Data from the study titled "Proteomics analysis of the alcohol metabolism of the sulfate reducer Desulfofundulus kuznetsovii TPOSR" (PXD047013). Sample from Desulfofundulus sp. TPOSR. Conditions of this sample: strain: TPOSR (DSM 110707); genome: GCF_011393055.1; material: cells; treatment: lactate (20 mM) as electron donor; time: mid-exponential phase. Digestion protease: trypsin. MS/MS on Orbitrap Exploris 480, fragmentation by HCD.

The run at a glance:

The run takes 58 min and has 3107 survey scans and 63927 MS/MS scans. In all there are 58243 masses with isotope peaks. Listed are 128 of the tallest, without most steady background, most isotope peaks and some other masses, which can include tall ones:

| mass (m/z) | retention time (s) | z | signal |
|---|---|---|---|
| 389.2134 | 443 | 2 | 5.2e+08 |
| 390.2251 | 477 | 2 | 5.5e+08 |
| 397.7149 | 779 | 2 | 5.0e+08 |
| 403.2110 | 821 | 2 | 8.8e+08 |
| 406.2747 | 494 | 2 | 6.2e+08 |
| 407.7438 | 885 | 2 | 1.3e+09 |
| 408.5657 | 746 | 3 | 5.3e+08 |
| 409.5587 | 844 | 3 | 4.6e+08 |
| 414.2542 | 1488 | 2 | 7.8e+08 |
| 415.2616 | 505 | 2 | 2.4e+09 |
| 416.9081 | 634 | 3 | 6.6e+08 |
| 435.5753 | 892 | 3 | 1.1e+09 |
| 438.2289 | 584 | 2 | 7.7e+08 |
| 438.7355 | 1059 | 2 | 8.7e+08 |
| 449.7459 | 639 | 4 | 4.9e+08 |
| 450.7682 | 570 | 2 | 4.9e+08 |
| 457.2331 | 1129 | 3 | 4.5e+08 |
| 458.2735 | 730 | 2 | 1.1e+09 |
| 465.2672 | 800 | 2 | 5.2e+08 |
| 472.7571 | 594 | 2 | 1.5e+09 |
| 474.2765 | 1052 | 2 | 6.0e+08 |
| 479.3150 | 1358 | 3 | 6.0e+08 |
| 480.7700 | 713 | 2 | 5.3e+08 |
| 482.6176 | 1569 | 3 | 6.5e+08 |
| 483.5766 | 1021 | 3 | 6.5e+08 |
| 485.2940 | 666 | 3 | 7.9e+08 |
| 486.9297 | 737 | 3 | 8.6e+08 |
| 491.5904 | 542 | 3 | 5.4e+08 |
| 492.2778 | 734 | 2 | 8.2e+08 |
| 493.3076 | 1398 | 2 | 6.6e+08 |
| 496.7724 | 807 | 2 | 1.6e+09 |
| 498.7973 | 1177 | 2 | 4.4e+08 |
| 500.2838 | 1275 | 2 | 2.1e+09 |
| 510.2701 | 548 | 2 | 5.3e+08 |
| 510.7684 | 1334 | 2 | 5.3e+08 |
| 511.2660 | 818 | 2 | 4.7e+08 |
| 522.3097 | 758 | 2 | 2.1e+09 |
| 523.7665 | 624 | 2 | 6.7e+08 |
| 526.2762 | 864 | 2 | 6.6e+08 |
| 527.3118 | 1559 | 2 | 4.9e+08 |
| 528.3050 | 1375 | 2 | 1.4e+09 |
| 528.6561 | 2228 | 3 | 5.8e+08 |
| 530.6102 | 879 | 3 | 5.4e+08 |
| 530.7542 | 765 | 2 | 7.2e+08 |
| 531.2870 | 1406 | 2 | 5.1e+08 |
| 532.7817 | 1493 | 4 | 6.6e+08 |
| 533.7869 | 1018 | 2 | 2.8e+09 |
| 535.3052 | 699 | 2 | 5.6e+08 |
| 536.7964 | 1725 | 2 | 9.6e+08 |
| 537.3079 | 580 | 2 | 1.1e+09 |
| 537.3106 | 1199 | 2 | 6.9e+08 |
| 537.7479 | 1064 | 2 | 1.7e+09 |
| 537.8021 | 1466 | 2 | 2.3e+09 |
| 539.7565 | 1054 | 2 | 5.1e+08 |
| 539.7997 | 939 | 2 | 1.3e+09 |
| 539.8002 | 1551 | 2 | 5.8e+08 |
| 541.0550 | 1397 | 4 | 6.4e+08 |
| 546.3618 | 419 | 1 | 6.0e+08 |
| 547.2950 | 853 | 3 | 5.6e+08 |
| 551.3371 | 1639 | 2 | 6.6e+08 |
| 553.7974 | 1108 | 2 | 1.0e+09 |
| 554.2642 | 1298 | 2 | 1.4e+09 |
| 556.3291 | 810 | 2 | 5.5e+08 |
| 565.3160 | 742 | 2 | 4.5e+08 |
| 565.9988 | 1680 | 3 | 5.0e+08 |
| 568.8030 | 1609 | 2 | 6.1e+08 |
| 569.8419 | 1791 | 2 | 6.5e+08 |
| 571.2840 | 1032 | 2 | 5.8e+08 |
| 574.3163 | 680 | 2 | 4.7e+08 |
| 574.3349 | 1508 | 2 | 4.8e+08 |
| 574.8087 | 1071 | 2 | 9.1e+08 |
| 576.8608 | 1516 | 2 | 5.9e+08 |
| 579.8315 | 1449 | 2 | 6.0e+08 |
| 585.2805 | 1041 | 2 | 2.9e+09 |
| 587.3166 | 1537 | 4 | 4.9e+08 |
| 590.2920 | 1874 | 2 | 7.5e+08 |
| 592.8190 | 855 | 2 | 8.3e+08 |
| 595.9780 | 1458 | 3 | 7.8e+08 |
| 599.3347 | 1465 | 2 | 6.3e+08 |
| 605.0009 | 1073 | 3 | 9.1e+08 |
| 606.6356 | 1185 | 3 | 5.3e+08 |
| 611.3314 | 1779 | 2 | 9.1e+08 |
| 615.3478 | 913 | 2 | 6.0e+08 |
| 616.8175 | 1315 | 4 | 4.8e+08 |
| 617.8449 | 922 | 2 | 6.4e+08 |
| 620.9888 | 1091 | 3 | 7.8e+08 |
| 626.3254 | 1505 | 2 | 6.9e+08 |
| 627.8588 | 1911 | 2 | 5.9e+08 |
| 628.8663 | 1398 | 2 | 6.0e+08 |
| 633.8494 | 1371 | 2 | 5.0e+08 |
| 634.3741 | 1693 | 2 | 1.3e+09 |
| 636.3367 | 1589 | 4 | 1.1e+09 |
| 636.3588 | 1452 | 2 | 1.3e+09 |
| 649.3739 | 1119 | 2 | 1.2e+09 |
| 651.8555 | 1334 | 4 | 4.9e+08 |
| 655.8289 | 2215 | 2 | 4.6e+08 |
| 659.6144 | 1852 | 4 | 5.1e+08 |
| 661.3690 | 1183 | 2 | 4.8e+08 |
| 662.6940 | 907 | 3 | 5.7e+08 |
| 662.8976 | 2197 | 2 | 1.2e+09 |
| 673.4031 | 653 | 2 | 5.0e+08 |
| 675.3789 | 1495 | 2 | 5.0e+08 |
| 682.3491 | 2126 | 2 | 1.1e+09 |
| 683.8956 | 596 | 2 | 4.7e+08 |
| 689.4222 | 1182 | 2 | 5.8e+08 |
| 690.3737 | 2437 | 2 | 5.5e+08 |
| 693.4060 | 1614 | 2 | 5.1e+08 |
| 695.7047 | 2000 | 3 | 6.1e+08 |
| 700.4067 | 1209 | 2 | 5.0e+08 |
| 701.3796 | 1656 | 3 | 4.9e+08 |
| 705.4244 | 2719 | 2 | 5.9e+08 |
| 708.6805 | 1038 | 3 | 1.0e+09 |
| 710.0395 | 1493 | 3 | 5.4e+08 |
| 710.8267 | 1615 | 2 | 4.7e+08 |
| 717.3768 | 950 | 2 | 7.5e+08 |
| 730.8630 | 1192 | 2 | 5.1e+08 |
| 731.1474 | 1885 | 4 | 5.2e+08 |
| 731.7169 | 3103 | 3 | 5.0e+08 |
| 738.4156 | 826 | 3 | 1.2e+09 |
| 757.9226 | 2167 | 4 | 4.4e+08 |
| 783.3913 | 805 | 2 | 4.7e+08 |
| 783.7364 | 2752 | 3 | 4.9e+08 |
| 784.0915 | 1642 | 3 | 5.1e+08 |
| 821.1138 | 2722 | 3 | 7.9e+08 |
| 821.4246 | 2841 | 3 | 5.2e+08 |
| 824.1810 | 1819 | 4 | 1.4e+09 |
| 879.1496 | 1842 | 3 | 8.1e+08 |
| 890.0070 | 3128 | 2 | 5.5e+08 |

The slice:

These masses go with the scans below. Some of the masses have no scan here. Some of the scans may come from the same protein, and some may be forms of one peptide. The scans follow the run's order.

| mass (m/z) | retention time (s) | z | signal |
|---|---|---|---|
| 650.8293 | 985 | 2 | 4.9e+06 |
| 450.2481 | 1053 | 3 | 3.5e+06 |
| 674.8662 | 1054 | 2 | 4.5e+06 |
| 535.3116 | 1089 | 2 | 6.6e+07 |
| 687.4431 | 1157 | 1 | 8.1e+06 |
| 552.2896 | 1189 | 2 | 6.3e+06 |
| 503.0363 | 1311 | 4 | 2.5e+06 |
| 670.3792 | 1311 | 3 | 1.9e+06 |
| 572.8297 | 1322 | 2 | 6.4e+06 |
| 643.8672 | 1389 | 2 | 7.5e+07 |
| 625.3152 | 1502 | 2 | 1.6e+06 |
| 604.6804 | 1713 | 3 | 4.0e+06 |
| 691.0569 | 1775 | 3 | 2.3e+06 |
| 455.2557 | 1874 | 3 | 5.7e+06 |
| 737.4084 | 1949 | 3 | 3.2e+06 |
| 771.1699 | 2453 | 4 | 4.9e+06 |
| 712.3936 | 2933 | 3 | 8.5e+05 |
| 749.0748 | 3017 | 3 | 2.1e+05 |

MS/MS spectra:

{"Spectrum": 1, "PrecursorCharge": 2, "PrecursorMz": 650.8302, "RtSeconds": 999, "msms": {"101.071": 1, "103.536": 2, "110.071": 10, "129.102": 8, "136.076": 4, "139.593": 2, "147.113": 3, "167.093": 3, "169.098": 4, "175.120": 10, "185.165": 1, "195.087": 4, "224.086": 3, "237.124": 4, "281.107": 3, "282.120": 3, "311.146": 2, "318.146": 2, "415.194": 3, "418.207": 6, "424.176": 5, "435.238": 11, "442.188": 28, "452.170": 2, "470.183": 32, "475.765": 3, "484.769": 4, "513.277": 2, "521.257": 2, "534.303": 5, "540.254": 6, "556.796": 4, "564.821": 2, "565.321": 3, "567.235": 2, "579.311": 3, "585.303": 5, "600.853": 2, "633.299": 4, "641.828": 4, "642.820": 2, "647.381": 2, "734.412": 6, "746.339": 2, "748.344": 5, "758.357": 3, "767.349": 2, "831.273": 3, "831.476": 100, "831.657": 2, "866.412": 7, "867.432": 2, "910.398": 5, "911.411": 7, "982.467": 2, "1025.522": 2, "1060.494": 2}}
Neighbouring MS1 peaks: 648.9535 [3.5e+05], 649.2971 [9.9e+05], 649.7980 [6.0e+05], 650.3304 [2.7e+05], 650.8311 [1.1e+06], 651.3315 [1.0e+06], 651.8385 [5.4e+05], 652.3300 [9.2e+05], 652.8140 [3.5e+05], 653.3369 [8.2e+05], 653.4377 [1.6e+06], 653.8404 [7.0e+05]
Peptide call: MGSGHPSIVPYR [secure, 99%]
Protein: Formyl-CoA transferase (SAMN02745219_00005, A0A1M6A4X7, Desulfofundulus thermosubterraneus)
Matched peaks: immonium H 110.07 | immonium Y 136.08 | int. GH-CO 167.09 | y1 175.12 | int. GH 195.09 | int. SGH 282.12 | y3-NH3 418.21 | y3 435.24 | a5 442.19 | b5-H2O 452.17 | b5 470.18 | y8-H2O++ 475.77 | y8++ 484.77 | y9++ 513.28 | y4 534.30 | y10++ 556.80 | b6 567.24 | y11++ 585.30 | parent-H2O++ 641.83 | y5 647.38 | y6 734.41 | b8 767.35 | y7 831.48 | b9 866.41

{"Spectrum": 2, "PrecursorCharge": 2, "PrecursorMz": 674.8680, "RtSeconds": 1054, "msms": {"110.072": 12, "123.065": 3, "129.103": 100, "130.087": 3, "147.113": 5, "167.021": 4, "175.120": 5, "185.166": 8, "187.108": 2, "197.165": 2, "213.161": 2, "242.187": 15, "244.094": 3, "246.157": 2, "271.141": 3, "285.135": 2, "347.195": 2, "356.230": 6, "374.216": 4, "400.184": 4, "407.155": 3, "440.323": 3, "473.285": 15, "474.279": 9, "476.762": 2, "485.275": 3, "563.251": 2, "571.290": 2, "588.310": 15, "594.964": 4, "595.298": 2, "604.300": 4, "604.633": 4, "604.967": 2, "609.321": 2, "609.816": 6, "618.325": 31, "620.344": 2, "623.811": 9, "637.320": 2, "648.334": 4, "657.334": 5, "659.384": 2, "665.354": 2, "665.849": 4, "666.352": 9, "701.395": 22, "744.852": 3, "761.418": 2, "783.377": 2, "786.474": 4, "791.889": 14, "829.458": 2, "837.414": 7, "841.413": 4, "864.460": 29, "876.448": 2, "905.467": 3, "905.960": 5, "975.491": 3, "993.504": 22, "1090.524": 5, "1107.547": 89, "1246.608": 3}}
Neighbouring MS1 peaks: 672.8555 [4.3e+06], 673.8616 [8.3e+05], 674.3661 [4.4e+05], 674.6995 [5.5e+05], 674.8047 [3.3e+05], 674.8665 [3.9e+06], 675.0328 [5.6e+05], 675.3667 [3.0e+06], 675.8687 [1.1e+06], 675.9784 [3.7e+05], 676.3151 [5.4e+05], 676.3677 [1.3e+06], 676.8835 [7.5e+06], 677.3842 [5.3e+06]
Peptide call: IKNEYLDVQAR [secure, 99%]
Protein: Flagellar hook-associated protein 1 (flgK, A0A1M6K404, Desulfofundulus thermosubterraneus)
Matched peaks: y1 175.12 | b2 242.19 | int. NE 244.09 | y2 246.16 | b3 356.23 | y3 374.22 | int. NEY 407.16 | y4 473.29 | b4 485.28 | y5-NH3 571.29 | y5 588.31 | y10-H2O++ 609.32 | y10-NH3++ 609.82 | y10++ 618.33 | a5 620.34 | b5 648.33 | parent-NH3++ 666.35 | y6 701.40 | b6 761.42 | y7 864.46 | b7 876.45 | y8-H2O 975.49 | y8 993.50 | y9-NH3 1090.52 | y9 1107.55

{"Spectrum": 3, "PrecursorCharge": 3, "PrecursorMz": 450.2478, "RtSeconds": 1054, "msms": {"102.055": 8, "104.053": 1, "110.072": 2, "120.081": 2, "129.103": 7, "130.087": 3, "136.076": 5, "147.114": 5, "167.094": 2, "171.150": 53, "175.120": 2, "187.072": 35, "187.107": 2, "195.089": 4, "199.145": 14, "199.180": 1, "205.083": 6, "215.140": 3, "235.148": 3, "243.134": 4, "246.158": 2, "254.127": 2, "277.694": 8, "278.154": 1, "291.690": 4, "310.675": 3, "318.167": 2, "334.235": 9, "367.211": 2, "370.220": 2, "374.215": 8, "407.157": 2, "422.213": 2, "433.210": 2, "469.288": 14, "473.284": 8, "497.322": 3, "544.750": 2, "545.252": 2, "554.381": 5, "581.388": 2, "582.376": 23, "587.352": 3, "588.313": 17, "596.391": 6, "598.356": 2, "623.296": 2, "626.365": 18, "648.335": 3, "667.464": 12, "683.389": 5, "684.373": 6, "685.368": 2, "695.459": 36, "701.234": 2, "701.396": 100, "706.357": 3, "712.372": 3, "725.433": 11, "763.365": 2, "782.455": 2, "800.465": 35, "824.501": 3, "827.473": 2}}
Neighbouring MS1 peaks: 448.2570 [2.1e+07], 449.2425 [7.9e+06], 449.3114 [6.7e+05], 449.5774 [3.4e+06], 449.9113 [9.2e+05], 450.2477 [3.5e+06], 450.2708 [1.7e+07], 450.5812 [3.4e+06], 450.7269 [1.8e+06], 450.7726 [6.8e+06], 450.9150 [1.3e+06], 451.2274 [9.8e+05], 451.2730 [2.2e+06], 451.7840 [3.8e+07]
Same neutral mass as scan 2, in a different charge state and at about the same time. Recurring here: that scan's b5, y1, y2, y3, y4, y5 and y6.
Peptide call: IKNEYLDVQAR [secure, 99%]
Protein: Flagellar hook-associated protein 1 (flgK, A0A1M6K404, Desulfofundulus thermosubterraneus)
Matched peaks: immonium E 102.06 | immonium Y 136.08 | y1 175.12 | y2 246.16 | y3 374.22 | int. NEY 407.16 | y4 473.28 | y5 588.31 | b5 648.34 | y6-H2O 683.39 | y6-NH3 684.37 | y6 701.40
Likely also present: VVNRILEG/2 at m/z 450.27, with b2 199.15 | y2 205.08 | y3 318.17 | b4 469.29 | b5 582.38 | y5 587.35 | b6 695.46 | y7 800.47 | b7 824.50

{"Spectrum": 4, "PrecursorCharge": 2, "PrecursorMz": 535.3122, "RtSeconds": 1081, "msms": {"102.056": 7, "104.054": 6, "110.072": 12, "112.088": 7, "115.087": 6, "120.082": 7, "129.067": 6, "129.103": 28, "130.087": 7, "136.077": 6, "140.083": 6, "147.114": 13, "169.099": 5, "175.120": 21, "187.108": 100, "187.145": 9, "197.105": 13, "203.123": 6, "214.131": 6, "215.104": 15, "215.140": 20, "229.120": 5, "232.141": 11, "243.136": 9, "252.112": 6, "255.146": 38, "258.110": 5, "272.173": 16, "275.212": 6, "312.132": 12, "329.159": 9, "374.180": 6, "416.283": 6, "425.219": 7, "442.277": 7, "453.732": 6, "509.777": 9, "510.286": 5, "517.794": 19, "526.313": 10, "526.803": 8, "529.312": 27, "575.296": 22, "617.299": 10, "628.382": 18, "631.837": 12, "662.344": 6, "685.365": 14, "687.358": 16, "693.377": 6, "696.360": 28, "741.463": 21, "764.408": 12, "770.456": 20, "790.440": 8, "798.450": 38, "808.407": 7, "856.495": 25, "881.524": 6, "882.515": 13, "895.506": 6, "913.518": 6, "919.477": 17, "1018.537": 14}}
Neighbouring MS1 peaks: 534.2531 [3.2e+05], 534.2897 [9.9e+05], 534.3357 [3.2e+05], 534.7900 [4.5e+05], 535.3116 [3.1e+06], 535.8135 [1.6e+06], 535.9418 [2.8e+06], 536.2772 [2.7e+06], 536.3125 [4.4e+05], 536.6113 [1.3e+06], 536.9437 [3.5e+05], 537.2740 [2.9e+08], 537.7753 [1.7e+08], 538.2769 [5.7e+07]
Peptide call: GRDLVSGLPR [secure, 99%]
Protein: Cell shape-determining protein MreB (mreB, A0A6N7ITT3, Desulfofundulus thermobenzoicus)
Matched peaks: immonium R-NH3 112.09 | y1 175.12 | b2-NH3 197.11 | b2 214.13 | y2-NH3 255.15 | y2 272.17 | b3-NH3 312.13 | b3 329.16 | b4-NH3 425.22 | y4 442.28 | parent-H2O++ 526.31 | parent-NH3++ 526.80 | y5 529.31 | y6 628.38 | b7 685.37 | y7 741.46 | a8 770.46 | b8 798.45 | y8 856.50 | b9 895.51

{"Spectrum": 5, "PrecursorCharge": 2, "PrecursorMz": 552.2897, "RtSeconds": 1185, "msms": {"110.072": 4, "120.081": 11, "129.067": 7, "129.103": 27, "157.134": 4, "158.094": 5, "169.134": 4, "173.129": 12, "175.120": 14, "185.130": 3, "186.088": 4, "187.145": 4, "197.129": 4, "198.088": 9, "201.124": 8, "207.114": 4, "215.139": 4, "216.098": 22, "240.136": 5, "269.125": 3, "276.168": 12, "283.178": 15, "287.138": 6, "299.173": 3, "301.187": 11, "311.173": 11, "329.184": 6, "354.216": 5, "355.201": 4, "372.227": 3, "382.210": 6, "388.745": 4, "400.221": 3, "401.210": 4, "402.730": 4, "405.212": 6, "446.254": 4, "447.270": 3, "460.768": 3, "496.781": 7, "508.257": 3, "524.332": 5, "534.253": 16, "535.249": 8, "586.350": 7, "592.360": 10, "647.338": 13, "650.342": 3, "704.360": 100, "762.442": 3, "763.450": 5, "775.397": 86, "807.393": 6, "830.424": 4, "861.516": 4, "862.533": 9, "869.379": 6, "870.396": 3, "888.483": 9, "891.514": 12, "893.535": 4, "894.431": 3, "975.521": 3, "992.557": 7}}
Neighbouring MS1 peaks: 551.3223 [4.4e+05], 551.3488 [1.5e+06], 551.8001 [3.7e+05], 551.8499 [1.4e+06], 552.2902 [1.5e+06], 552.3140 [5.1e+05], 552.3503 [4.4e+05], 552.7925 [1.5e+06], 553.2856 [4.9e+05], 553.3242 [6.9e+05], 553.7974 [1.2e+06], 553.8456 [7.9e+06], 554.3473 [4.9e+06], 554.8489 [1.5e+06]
Peptide call: AGSLAGLEETR [secure, 99%]
Protein: Flagellar hook-associated protein 1 (flgK, A0A1M6K404, Desulfofundulus thermosubterraneus)
Matched peaks: b2 129.07 | int. LA-CO 157.13 | y1-NH3 158.09 | int. SL-CO 173.13 | y1 175.12 | int. LA 185.13 | b3-H2O 198.09 | int. SL 201.12 | b3 216.10 | y2 276.17 | a4 301.19 | b4-H2O 311.17 | b4 329.18 | a5 372.23 | b5-H2O 382.21 | b5 400.22 | y3 405.21 | y10-NH3++ 508.26 | y4 534.25 | y5 647.34 | y6 704.36 | y7 775.40 | y8 888.48 | y9 975.52

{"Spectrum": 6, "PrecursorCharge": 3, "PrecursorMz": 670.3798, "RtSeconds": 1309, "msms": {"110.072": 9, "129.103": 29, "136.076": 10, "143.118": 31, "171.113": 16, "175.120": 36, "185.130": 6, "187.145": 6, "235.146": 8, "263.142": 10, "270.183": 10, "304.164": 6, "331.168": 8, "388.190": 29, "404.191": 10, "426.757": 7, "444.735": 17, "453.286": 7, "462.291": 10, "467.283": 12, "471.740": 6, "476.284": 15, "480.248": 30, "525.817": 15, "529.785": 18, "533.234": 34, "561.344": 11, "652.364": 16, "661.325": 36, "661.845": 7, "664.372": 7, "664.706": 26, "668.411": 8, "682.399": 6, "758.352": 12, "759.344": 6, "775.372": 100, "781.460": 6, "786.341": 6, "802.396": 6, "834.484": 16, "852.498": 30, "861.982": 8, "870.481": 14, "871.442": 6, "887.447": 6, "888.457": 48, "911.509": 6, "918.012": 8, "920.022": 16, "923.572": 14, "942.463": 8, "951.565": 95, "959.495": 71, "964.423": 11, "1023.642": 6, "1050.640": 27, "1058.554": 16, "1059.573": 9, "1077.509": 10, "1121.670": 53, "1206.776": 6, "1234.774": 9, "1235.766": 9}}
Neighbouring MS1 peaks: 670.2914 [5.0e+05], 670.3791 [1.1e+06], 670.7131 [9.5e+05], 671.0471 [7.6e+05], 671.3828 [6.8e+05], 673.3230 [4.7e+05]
Peptide call: GIVLREPSVVAINKENS(fo)R [probable, 90%]
Protein: Cell shape-determining protein MreB (mreB, A0A6N7ITT3, Desulfofundulus thermobenzoicus)
Matched peaks: a2 143.12 | b2 171.11 | y1 175.12 | int. AI 185.13 | b3 270.18 | y5++ 331.17 | y6++ 388.19 | y3 404.19 | b8++ 426.76 | y7++ 444.74 | b9-H2O++ 467.28 | y8-NH3++ 471.74 | b9++ 476.28 | y8++ 480.25 | b10++ 525.82 | y9++ 529.79 | y4 533.23 | b11++ 561.34 | y5 661.33 | parent-H2O+++ 664.37 | parent-NH3+++ 664.71 | b6 668.41 | y6-NH3 758.35 | y6 775.37 | b8-H2O 834.48 | b8 852.50 | y15++ 870.48 | y7-NH3 871.44 | y7 888.46 | y16-NH3++ 911.51 | b17++ 918.01 | y16++ 920.02 | a9 923.57 | y8-NH3 942.46 | b9 951.57 | y8 959.50 | b10 1050.64 | y9 1058.55 | b11 1121.67 | b12 1234.77

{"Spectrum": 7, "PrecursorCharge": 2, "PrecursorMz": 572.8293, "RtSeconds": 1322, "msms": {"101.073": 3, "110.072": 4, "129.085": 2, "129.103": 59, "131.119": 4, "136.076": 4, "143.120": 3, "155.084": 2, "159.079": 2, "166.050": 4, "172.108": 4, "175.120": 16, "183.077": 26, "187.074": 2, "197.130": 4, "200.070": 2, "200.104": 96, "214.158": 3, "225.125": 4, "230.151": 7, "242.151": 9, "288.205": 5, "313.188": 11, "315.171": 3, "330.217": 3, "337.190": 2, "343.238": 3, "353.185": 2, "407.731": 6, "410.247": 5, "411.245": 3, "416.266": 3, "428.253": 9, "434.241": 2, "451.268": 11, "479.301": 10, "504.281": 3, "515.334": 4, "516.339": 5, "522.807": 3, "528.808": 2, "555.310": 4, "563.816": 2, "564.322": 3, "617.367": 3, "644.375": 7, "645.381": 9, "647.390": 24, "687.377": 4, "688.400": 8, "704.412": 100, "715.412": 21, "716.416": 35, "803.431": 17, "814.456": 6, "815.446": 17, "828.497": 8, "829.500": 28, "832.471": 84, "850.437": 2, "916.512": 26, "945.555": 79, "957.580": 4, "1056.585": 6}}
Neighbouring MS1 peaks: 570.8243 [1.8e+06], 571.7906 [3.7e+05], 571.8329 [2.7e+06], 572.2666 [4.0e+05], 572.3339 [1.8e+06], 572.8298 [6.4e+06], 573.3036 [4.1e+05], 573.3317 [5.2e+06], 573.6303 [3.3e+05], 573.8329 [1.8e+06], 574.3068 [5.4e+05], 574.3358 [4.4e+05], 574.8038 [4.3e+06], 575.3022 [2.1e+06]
Peptide call: AQIQGPVYIR [secure, 99%]
Protein: Transketolase (SAMN02745219_00566, A0A1M6C240, Desulfofundulus thermosubterraneus)
Matched peaks: immonium Q 101.07 | immonium Y 136.08 | a2 172.11 | y1 175.12 | b2-NH3 183.08 | int. PV 197.13 | b2 200.10 | int. QI 242.15 | y2 288.21 | b3 313.19 | y3-NH3 434.24 | y3 451.27 | parent-NH3++ 564.32 | y5 647.39 | y6 704.41 | y7-NH3 815.45 | y7 832.47 | y8 945.56 | y9-NH3 1056.59

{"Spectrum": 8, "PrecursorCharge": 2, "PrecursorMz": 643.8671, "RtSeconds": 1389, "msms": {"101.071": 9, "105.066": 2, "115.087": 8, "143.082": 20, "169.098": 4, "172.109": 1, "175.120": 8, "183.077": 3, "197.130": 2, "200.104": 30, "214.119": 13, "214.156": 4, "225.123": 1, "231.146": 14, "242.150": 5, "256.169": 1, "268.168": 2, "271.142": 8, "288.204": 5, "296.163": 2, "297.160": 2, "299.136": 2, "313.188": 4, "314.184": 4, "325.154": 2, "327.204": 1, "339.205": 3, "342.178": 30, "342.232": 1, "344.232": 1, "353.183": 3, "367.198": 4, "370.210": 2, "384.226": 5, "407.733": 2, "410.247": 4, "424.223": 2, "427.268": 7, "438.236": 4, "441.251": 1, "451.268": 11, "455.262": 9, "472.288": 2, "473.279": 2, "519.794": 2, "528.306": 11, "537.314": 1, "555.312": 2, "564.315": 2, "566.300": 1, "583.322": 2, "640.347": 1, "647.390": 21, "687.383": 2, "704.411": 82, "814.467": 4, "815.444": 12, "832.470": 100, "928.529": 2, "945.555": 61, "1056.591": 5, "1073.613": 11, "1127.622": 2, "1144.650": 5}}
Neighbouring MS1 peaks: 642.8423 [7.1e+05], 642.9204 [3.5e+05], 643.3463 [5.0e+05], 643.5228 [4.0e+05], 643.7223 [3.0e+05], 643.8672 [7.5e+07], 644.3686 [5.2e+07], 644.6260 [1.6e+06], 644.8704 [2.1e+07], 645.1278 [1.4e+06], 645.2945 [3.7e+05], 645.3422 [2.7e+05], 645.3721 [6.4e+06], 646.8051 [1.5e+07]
Compared with scan 7, the neutral mass is about 142.08 Da heavier. The peaks in common include that scan's y1, y2, y3, y5, y6, y7 and y8. Moved by the same mass: that scan's b2 to 342.18 (b4 here), b3 to 455.26 (b5 here).
Peptide call: AAAQIQGPVYIR [secure, 99%]
Protein: Transketolase (SAMN02745219_00566, A0A1M6C240, Desulfofundulus thermosubterraneus)
Matched peaks: immonium Q 101.07 | a2 115.09 | b2 143.08 | int. AQ-CO 172.11 | y1 175.12 | int. PV 197.13 | int. AQ 200.10 | b3 214.12 | int. QI-CO 214.16 | int. QI 242.15 | int. AAQ 271.14 | y2 288.20 | int. AQI 313.19 | a4 314.18 | b4-NH3 325.15 | b4 342.18 | int. QIQ 370.21 | int. AAQI 384.23 | a5 427.27 | b5-NH3 438.24 | int. AQIQ 441.25 | y3 451.27 | b5 455.26 | y8++ 473.28 | y9++ 537.31 | y10-NH3++ 564.32 | b6-NH3 566.30 | b6 583.32 | b7 640.35 | y5 647.39 | y6-NH3 687.38 | y6 704.41 | y7-NH3 815.44 | y7 832.47 | y8-NH3 928.53 | y8 945.56 | y9-NH3 1056.59 | y9 1073.61 | y10-NH3 1127.62 | y10 1144.65

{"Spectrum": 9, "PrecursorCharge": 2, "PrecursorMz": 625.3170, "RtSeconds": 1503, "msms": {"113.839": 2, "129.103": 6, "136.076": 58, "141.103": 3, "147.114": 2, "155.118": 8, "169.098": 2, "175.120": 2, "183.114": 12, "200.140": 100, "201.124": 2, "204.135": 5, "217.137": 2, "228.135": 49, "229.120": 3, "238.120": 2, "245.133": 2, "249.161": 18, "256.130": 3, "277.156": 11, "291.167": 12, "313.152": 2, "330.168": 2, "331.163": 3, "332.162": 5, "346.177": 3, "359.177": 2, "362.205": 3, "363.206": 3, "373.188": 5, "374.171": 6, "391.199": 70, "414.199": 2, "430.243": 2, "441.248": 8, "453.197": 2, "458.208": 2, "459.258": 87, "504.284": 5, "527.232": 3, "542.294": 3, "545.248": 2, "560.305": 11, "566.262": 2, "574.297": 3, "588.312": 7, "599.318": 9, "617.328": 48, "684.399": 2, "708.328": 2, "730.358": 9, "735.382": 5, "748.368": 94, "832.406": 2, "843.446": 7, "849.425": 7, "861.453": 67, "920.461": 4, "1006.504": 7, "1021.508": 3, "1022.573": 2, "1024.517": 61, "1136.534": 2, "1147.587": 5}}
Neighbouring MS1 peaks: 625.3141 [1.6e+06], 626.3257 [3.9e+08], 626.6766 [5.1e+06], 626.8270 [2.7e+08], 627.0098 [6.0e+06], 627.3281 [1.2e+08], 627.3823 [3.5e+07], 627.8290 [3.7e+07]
Peptide call: LDTANFGDQLR [probable, 85%]; else none of these [outside chance, 15%]
Protein: Mycofactocin maturase MftC (SAMN02745219_03069, A0A1M6L758, Desulfofundulus thermosubterraneus)
Matched peaks: y1 175.12 | a2 201.12 | b2 229.12 | b3 330.17 | y5 588.31 | y6 735.38 | y7-NH3 832.41 | y7 849.43 | y8 920.46 | y9 1021.51 | y10 1136.53

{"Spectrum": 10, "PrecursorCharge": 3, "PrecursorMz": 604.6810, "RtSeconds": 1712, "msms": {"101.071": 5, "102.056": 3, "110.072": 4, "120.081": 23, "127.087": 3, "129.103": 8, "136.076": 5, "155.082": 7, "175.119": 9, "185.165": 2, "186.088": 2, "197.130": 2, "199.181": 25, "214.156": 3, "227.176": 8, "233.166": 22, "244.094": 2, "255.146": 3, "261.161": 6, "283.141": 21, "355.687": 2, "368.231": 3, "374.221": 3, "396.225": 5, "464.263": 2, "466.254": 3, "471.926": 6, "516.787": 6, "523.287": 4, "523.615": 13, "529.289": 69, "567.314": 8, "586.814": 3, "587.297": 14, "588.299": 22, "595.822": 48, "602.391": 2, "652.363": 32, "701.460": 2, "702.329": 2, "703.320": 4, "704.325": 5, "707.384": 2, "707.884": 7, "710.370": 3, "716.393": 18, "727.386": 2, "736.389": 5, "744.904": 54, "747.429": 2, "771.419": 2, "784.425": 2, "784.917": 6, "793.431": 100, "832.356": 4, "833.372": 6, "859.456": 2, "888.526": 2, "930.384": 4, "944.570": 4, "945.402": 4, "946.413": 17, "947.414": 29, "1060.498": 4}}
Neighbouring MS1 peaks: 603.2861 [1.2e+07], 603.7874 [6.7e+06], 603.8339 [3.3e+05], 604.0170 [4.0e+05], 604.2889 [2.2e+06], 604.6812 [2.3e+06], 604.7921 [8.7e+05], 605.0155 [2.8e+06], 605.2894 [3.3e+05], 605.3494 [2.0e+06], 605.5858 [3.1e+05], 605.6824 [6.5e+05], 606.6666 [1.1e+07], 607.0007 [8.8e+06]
Peptide call: LLPGQLGTGVEATMIRR [secure, 99%]
Protein: Flagellar hook-associated protein 1 (flgK, A0A1M6K404, Desulfofundulus thermosubterraneus)
Matched peaks: immonium Q 101.07 | immonium E 102.06 | int. PG-CO 127.09 | int. PG 155.08 | y1 175.12 | int. GQ 186.09 | a2 199.18 | b2 227.18 | int. PGQ 283.14 | y6++ 374.22 | int. LPGQ 396.23 | y9++ 516.79 | y15+++ 529.29 | y10++ 567.31 | y11-H2O++ 586.81 | y11++ 595.82 | y12++ 652.36 | y13-H2O++ 707.38 | y13-NH3++ 707.88 | y13++ 716.39 | y14-NH3++ 736.39 | y14++ 744.90 | y6 747.43 | y15-H2O++ 784.43 | y15-NH3++ 784.92 | y15++ 793.43 | y7-NH3 859.46

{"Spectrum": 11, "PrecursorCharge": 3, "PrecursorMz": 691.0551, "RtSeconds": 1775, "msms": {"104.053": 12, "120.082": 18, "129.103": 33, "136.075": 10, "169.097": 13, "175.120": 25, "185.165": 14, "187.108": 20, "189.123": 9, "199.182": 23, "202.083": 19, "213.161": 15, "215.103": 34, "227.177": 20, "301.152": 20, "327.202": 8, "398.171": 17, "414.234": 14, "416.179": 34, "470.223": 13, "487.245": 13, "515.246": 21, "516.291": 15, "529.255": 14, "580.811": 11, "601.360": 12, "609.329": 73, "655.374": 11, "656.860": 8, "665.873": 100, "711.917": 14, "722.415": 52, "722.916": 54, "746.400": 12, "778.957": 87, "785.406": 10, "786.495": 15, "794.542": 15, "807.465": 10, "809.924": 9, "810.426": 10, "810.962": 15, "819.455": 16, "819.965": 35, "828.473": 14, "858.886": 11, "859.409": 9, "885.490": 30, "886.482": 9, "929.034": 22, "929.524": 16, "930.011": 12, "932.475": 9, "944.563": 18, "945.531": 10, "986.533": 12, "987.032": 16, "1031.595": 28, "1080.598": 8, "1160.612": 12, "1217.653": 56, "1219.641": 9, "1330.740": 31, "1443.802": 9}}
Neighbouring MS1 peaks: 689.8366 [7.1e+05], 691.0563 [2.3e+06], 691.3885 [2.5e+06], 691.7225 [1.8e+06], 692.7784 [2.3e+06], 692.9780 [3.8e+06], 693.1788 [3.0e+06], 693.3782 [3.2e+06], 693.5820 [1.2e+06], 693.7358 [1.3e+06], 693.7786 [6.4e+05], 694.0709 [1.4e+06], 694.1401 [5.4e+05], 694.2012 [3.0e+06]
Peptide call: unassigned

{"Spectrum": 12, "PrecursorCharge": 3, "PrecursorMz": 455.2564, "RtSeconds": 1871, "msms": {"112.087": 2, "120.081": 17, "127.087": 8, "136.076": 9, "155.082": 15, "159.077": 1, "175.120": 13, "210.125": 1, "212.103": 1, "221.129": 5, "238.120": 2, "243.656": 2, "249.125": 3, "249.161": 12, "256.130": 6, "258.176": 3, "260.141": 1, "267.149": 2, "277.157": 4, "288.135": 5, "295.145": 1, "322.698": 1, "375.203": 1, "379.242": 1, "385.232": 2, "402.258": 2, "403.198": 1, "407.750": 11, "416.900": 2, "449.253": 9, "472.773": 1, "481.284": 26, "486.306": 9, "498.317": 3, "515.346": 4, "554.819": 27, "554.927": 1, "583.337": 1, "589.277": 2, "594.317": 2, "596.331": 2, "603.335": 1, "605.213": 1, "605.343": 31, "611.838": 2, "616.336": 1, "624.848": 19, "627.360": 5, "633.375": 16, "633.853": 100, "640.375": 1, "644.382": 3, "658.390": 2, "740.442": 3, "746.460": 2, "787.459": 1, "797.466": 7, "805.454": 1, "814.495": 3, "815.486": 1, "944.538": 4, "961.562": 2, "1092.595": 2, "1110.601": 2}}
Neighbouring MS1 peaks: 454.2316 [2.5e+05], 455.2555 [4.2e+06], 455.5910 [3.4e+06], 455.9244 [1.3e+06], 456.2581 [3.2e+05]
Peptide call: PGTFFGLEIARR [secure, 99%]
Protein: Flagellar hook-associated protein 1 (flgK, A0A1M6K404, Desulfofundulus thermosubterraneus)
Matched peaks: immonium R-NH3 112.09 | immonium F 120.08 | a2 127.09 | b2 155.08 | int. GT 159.08 | y1 175.12 | int. TF-CO 221.13 | b3-H2O 238.12 | int. TF 249.13 | b3 256.13 | y4++ 258.18 | int. FF-CO 267.15 | int. FF 295.15 | y5++ 322.70 | a4 375.20 | y6++ 379.24 | y3-NH3 385.23 | y3 402.26 | b4 403.20 | y7++ 407.75 | parent-H2O+++ 449.25 | y8-NH3++ 472.77 | y8++ 481.28 | y4-NH3 498.32 | y4 515.35 | y9++ 554.82 | b6-H2O 589.28 | y10++ 605.34 | y11-H2O++ 624.85 | y5-NH3 627.36 | y11++ 633.85 | y5 644.38 | y6-NH3 740.44 | y7-NH3 797.47 | y7 814.50 | y8-NH3 944.54 | y8 961.56

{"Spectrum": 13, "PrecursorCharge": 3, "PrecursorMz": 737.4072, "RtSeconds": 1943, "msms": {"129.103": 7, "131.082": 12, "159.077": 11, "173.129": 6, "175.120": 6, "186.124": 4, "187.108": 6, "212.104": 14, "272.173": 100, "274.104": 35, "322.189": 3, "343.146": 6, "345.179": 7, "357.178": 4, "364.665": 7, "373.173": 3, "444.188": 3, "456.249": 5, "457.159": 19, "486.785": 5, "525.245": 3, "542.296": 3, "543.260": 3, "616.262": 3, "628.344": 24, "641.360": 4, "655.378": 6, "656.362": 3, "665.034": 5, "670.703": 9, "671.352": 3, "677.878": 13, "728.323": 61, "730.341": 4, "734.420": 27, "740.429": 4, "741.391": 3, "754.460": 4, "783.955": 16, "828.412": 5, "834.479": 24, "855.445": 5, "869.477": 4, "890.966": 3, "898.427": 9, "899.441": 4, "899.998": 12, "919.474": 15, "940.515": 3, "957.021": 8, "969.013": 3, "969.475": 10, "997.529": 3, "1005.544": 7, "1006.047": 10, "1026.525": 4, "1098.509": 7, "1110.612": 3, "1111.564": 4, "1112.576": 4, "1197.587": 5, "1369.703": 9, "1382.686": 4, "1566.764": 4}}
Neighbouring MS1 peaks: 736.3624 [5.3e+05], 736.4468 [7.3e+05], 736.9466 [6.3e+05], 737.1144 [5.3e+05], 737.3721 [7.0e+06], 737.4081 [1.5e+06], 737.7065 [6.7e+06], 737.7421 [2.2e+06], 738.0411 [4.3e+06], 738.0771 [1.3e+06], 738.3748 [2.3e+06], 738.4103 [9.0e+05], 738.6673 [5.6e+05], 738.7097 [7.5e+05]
Peptide call: SLPNMTVLVPADAVETRAAVR [secure, 99%]
Protein: Transketolase (SAMN02745219_00566, A0A1M6C240, Desulfofundulus thermosubterraneus)
Matched peaks: a2 173.13 | y1 175.12 | int. PNM 343.15 | int. ADAV 357.18 | y9++ 486.79 | b5 543.26 | y12++ 628.34 | y19+++ 670.70 | y13++ 677.88 | y14++ 734.42 | y15++ 783.96 | y16++ 834.48 | y17++ 900.00 | y18++ 957.02 | b19++ 969.01 | y19++ 1005.54 | y19++ M+1 1006.05
Likely also present: SADVGADLVGKVEAGIPEDDPR/3 at m/z 737.37, with b2 159.08 | y2 272.17 | b3 274.10 | b4 373.17 | b7 616.26 | y6 728.32 | b9 828.41 | y8 898.43 | y10 1098.51 | y11 1197.59 | b15 1369.70

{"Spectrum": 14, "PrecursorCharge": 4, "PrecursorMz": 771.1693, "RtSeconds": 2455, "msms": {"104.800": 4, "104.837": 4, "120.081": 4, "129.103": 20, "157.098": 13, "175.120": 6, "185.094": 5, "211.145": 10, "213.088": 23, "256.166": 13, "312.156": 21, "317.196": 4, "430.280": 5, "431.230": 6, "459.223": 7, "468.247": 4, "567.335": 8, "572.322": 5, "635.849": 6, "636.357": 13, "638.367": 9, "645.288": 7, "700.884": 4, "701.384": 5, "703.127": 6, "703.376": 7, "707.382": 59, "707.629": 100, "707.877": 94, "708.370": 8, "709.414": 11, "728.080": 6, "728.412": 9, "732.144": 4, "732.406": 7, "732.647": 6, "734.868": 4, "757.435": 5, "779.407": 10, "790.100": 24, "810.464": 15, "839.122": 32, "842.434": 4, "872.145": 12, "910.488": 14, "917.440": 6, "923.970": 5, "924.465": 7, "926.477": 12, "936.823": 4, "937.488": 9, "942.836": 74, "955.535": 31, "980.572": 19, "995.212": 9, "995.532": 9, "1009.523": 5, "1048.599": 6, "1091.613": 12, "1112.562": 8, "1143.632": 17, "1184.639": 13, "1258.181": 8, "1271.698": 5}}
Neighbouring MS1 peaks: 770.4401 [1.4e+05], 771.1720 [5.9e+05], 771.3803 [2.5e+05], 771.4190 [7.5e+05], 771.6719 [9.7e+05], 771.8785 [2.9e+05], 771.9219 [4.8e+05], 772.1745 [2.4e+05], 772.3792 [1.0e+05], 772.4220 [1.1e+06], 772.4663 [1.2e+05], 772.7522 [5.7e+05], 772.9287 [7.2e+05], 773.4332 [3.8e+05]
Peptide call: none found

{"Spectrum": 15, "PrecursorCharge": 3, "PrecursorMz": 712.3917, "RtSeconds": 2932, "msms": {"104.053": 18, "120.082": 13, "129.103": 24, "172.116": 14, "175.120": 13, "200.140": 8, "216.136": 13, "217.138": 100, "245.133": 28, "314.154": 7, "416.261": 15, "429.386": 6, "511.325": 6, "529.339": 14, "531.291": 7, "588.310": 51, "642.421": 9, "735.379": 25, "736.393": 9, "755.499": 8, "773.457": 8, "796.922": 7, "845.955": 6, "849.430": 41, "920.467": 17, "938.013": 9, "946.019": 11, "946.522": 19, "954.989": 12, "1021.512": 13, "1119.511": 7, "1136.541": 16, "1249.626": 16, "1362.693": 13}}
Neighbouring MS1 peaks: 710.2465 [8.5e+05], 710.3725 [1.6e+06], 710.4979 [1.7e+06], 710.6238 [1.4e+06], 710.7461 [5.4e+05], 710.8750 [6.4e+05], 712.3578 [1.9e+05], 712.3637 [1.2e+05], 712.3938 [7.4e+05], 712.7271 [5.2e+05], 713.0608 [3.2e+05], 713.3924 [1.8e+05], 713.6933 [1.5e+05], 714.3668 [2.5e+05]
Against scan 9, this peptide measures about 885.53 Da heavier. Recurring here: that scan's y1, y5, y6, y7, y8, y9 and y10.
Peptide call: MISISKLLLDTANFGDQLR [secure, 99%]
Protein: Mycofactocin maturase MftC (SAMN02745219_03069, A0A1M6L758, Desulfofundulus thermosubterraneus)
Matched peaks: immonium M 104.05 | immonium F 120.08 | y1 175.12 | int. SK 216.14 | a2 217.14 | b2 245.13 | b3-H2O 314.15 | y3 416.26 | y4 531.29 | y5 588.31 | y6 735.38 | b7 773.46 | y15++ 845.96 | y7 849.43 | y8 920.47 | y17++ 946.02 | y17++ M+1 946.52 | y9 1021.51 | y10-NH3 1119.51 | y10 1136.54 | y11 1249.63 | y12 1362.69

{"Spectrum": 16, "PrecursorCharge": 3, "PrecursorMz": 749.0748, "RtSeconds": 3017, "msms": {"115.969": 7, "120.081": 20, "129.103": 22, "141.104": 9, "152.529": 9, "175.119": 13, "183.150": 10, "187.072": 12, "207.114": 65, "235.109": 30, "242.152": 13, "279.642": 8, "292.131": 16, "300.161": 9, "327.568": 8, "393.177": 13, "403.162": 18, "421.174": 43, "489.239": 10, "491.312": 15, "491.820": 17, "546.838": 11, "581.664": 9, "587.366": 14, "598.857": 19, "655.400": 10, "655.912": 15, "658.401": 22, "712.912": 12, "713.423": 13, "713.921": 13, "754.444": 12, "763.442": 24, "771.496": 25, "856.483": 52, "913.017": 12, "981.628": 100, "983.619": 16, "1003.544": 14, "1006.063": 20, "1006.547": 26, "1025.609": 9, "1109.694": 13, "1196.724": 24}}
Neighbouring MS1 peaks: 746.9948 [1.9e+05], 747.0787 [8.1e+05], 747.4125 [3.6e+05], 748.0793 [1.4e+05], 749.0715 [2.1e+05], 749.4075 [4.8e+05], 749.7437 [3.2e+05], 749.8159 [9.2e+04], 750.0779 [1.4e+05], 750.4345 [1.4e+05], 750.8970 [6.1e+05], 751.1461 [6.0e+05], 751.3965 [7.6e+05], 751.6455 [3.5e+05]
Peptide call: SFGEIWTDLSQPILAGLKNR [secure, 99%]
Protein: Mycofactocin maturase MftC (SAMN02745219_03069, A0A1M6L758, Desulfofundulus thermosubterraneus)
Matched peaks: immonium F 120.08 | y1 175.12 | int. GE 187.07 | a2 207.11 | b2 235.11 | int. LAG 242.15 | b3 292.13 | a4 393.18 | b4-H2O 403.16 | b4 421.17 | y9++ 491.31 | y10-NH3++ 546.84 | y5 587.37 | y11++ 598.86 | y12++ 655.40 | y6 658.40 | y13++ 712.91 | y7-NH3 754.44 | y14++ 763.44 | y7 771.50 | y15++ 856.48 | y16++ 913.02 | y9 981.63 | y18++ 1006.06 | y10 1109.69 | y11 1196.72

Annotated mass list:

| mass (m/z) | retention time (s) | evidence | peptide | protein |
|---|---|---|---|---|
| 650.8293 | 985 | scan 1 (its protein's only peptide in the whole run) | MGSGHPSIVPYR | Formyl-CoA transferase (A0A1M6A4X7) (rests on one peptide) |
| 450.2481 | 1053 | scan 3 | IKNEYLDVQAR | flgK |
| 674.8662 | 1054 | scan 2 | IKNEYLDVQAR | flgK |
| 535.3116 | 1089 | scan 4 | GRDLVSGLPR | mreB |
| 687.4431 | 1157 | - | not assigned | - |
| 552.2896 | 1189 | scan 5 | AGSLAGLEETR | flgK |
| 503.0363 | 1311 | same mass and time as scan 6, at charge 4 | GIVLREPSVVAINKENS(fo)R | mreB |
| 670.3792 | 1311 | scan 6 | GIVLREPSVVAINKENS(fo)R | mreB |
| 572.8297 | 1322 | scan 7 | AQIQGPVYIR | Transketolase (A0A1M6C240) |
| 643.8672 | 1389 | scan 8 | AAAQIQGPVYIR | Transketolase (A0A1M6C240) |
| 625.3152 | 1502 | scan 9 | LDTANFGDQLR | Mycofactocin maturase MftC (A0A1M6L758) |
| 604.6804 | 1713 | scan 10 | LLPGQLGTGVEATMIRR | flgK |
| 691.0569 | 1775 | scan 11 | not assigned | - |
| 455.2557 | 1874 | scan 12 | PGTFFGLEIARR | flgK |
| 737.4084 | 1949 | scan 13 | SLPNMTVLVPADAVETRAAVR | Transketolase (A0A1M6C240) |
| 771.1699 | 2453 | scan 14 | not assigned | - |
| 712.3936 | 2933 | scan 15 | MISISKLLLDTANFGDQLR | Mycofactocin maturase MftC (A0A1M6L758) |
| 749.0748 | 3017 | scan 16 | SFGEIWTDLSQPILAGLKNR | Mycofactocin maturase MftC (A0A1M6L758) |

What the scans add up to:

- Scans 2, 3, 5, 10 and 12: 4 peptides of Flagellar hook-associated protein 1 (flgK, A0A1M6K404, Desulfofundulus thermosubterraneus). These scans cover residues 2-13, 59-86 and 301-311 of its 513 residues.
- Scans 4 and 6: 2 peptides of Cell shape-determining protein MreB (mreB, A0A6N7ITT3, Desulfofundulus thermobenzoicus). These scans cover residues 25-42 and 229-238 of its 346 residues.
- Scans 7, 8 and 13: 3 peptides of Transketolase (SAMN02745219_00566, A0A1M6C240, Desulfofundulus thermosubterraneus). These scans cover residues 129-161 of its 314 residues.
- Scans 9, 15 and 16: 3 peptides of Mycofactocin maturase MftC (SAMN02745219_03069, A0A1M6L758, Desulfofundulus thermosubterraneus). These scans cover residues 1-19 and 323-342 of its 391 residues.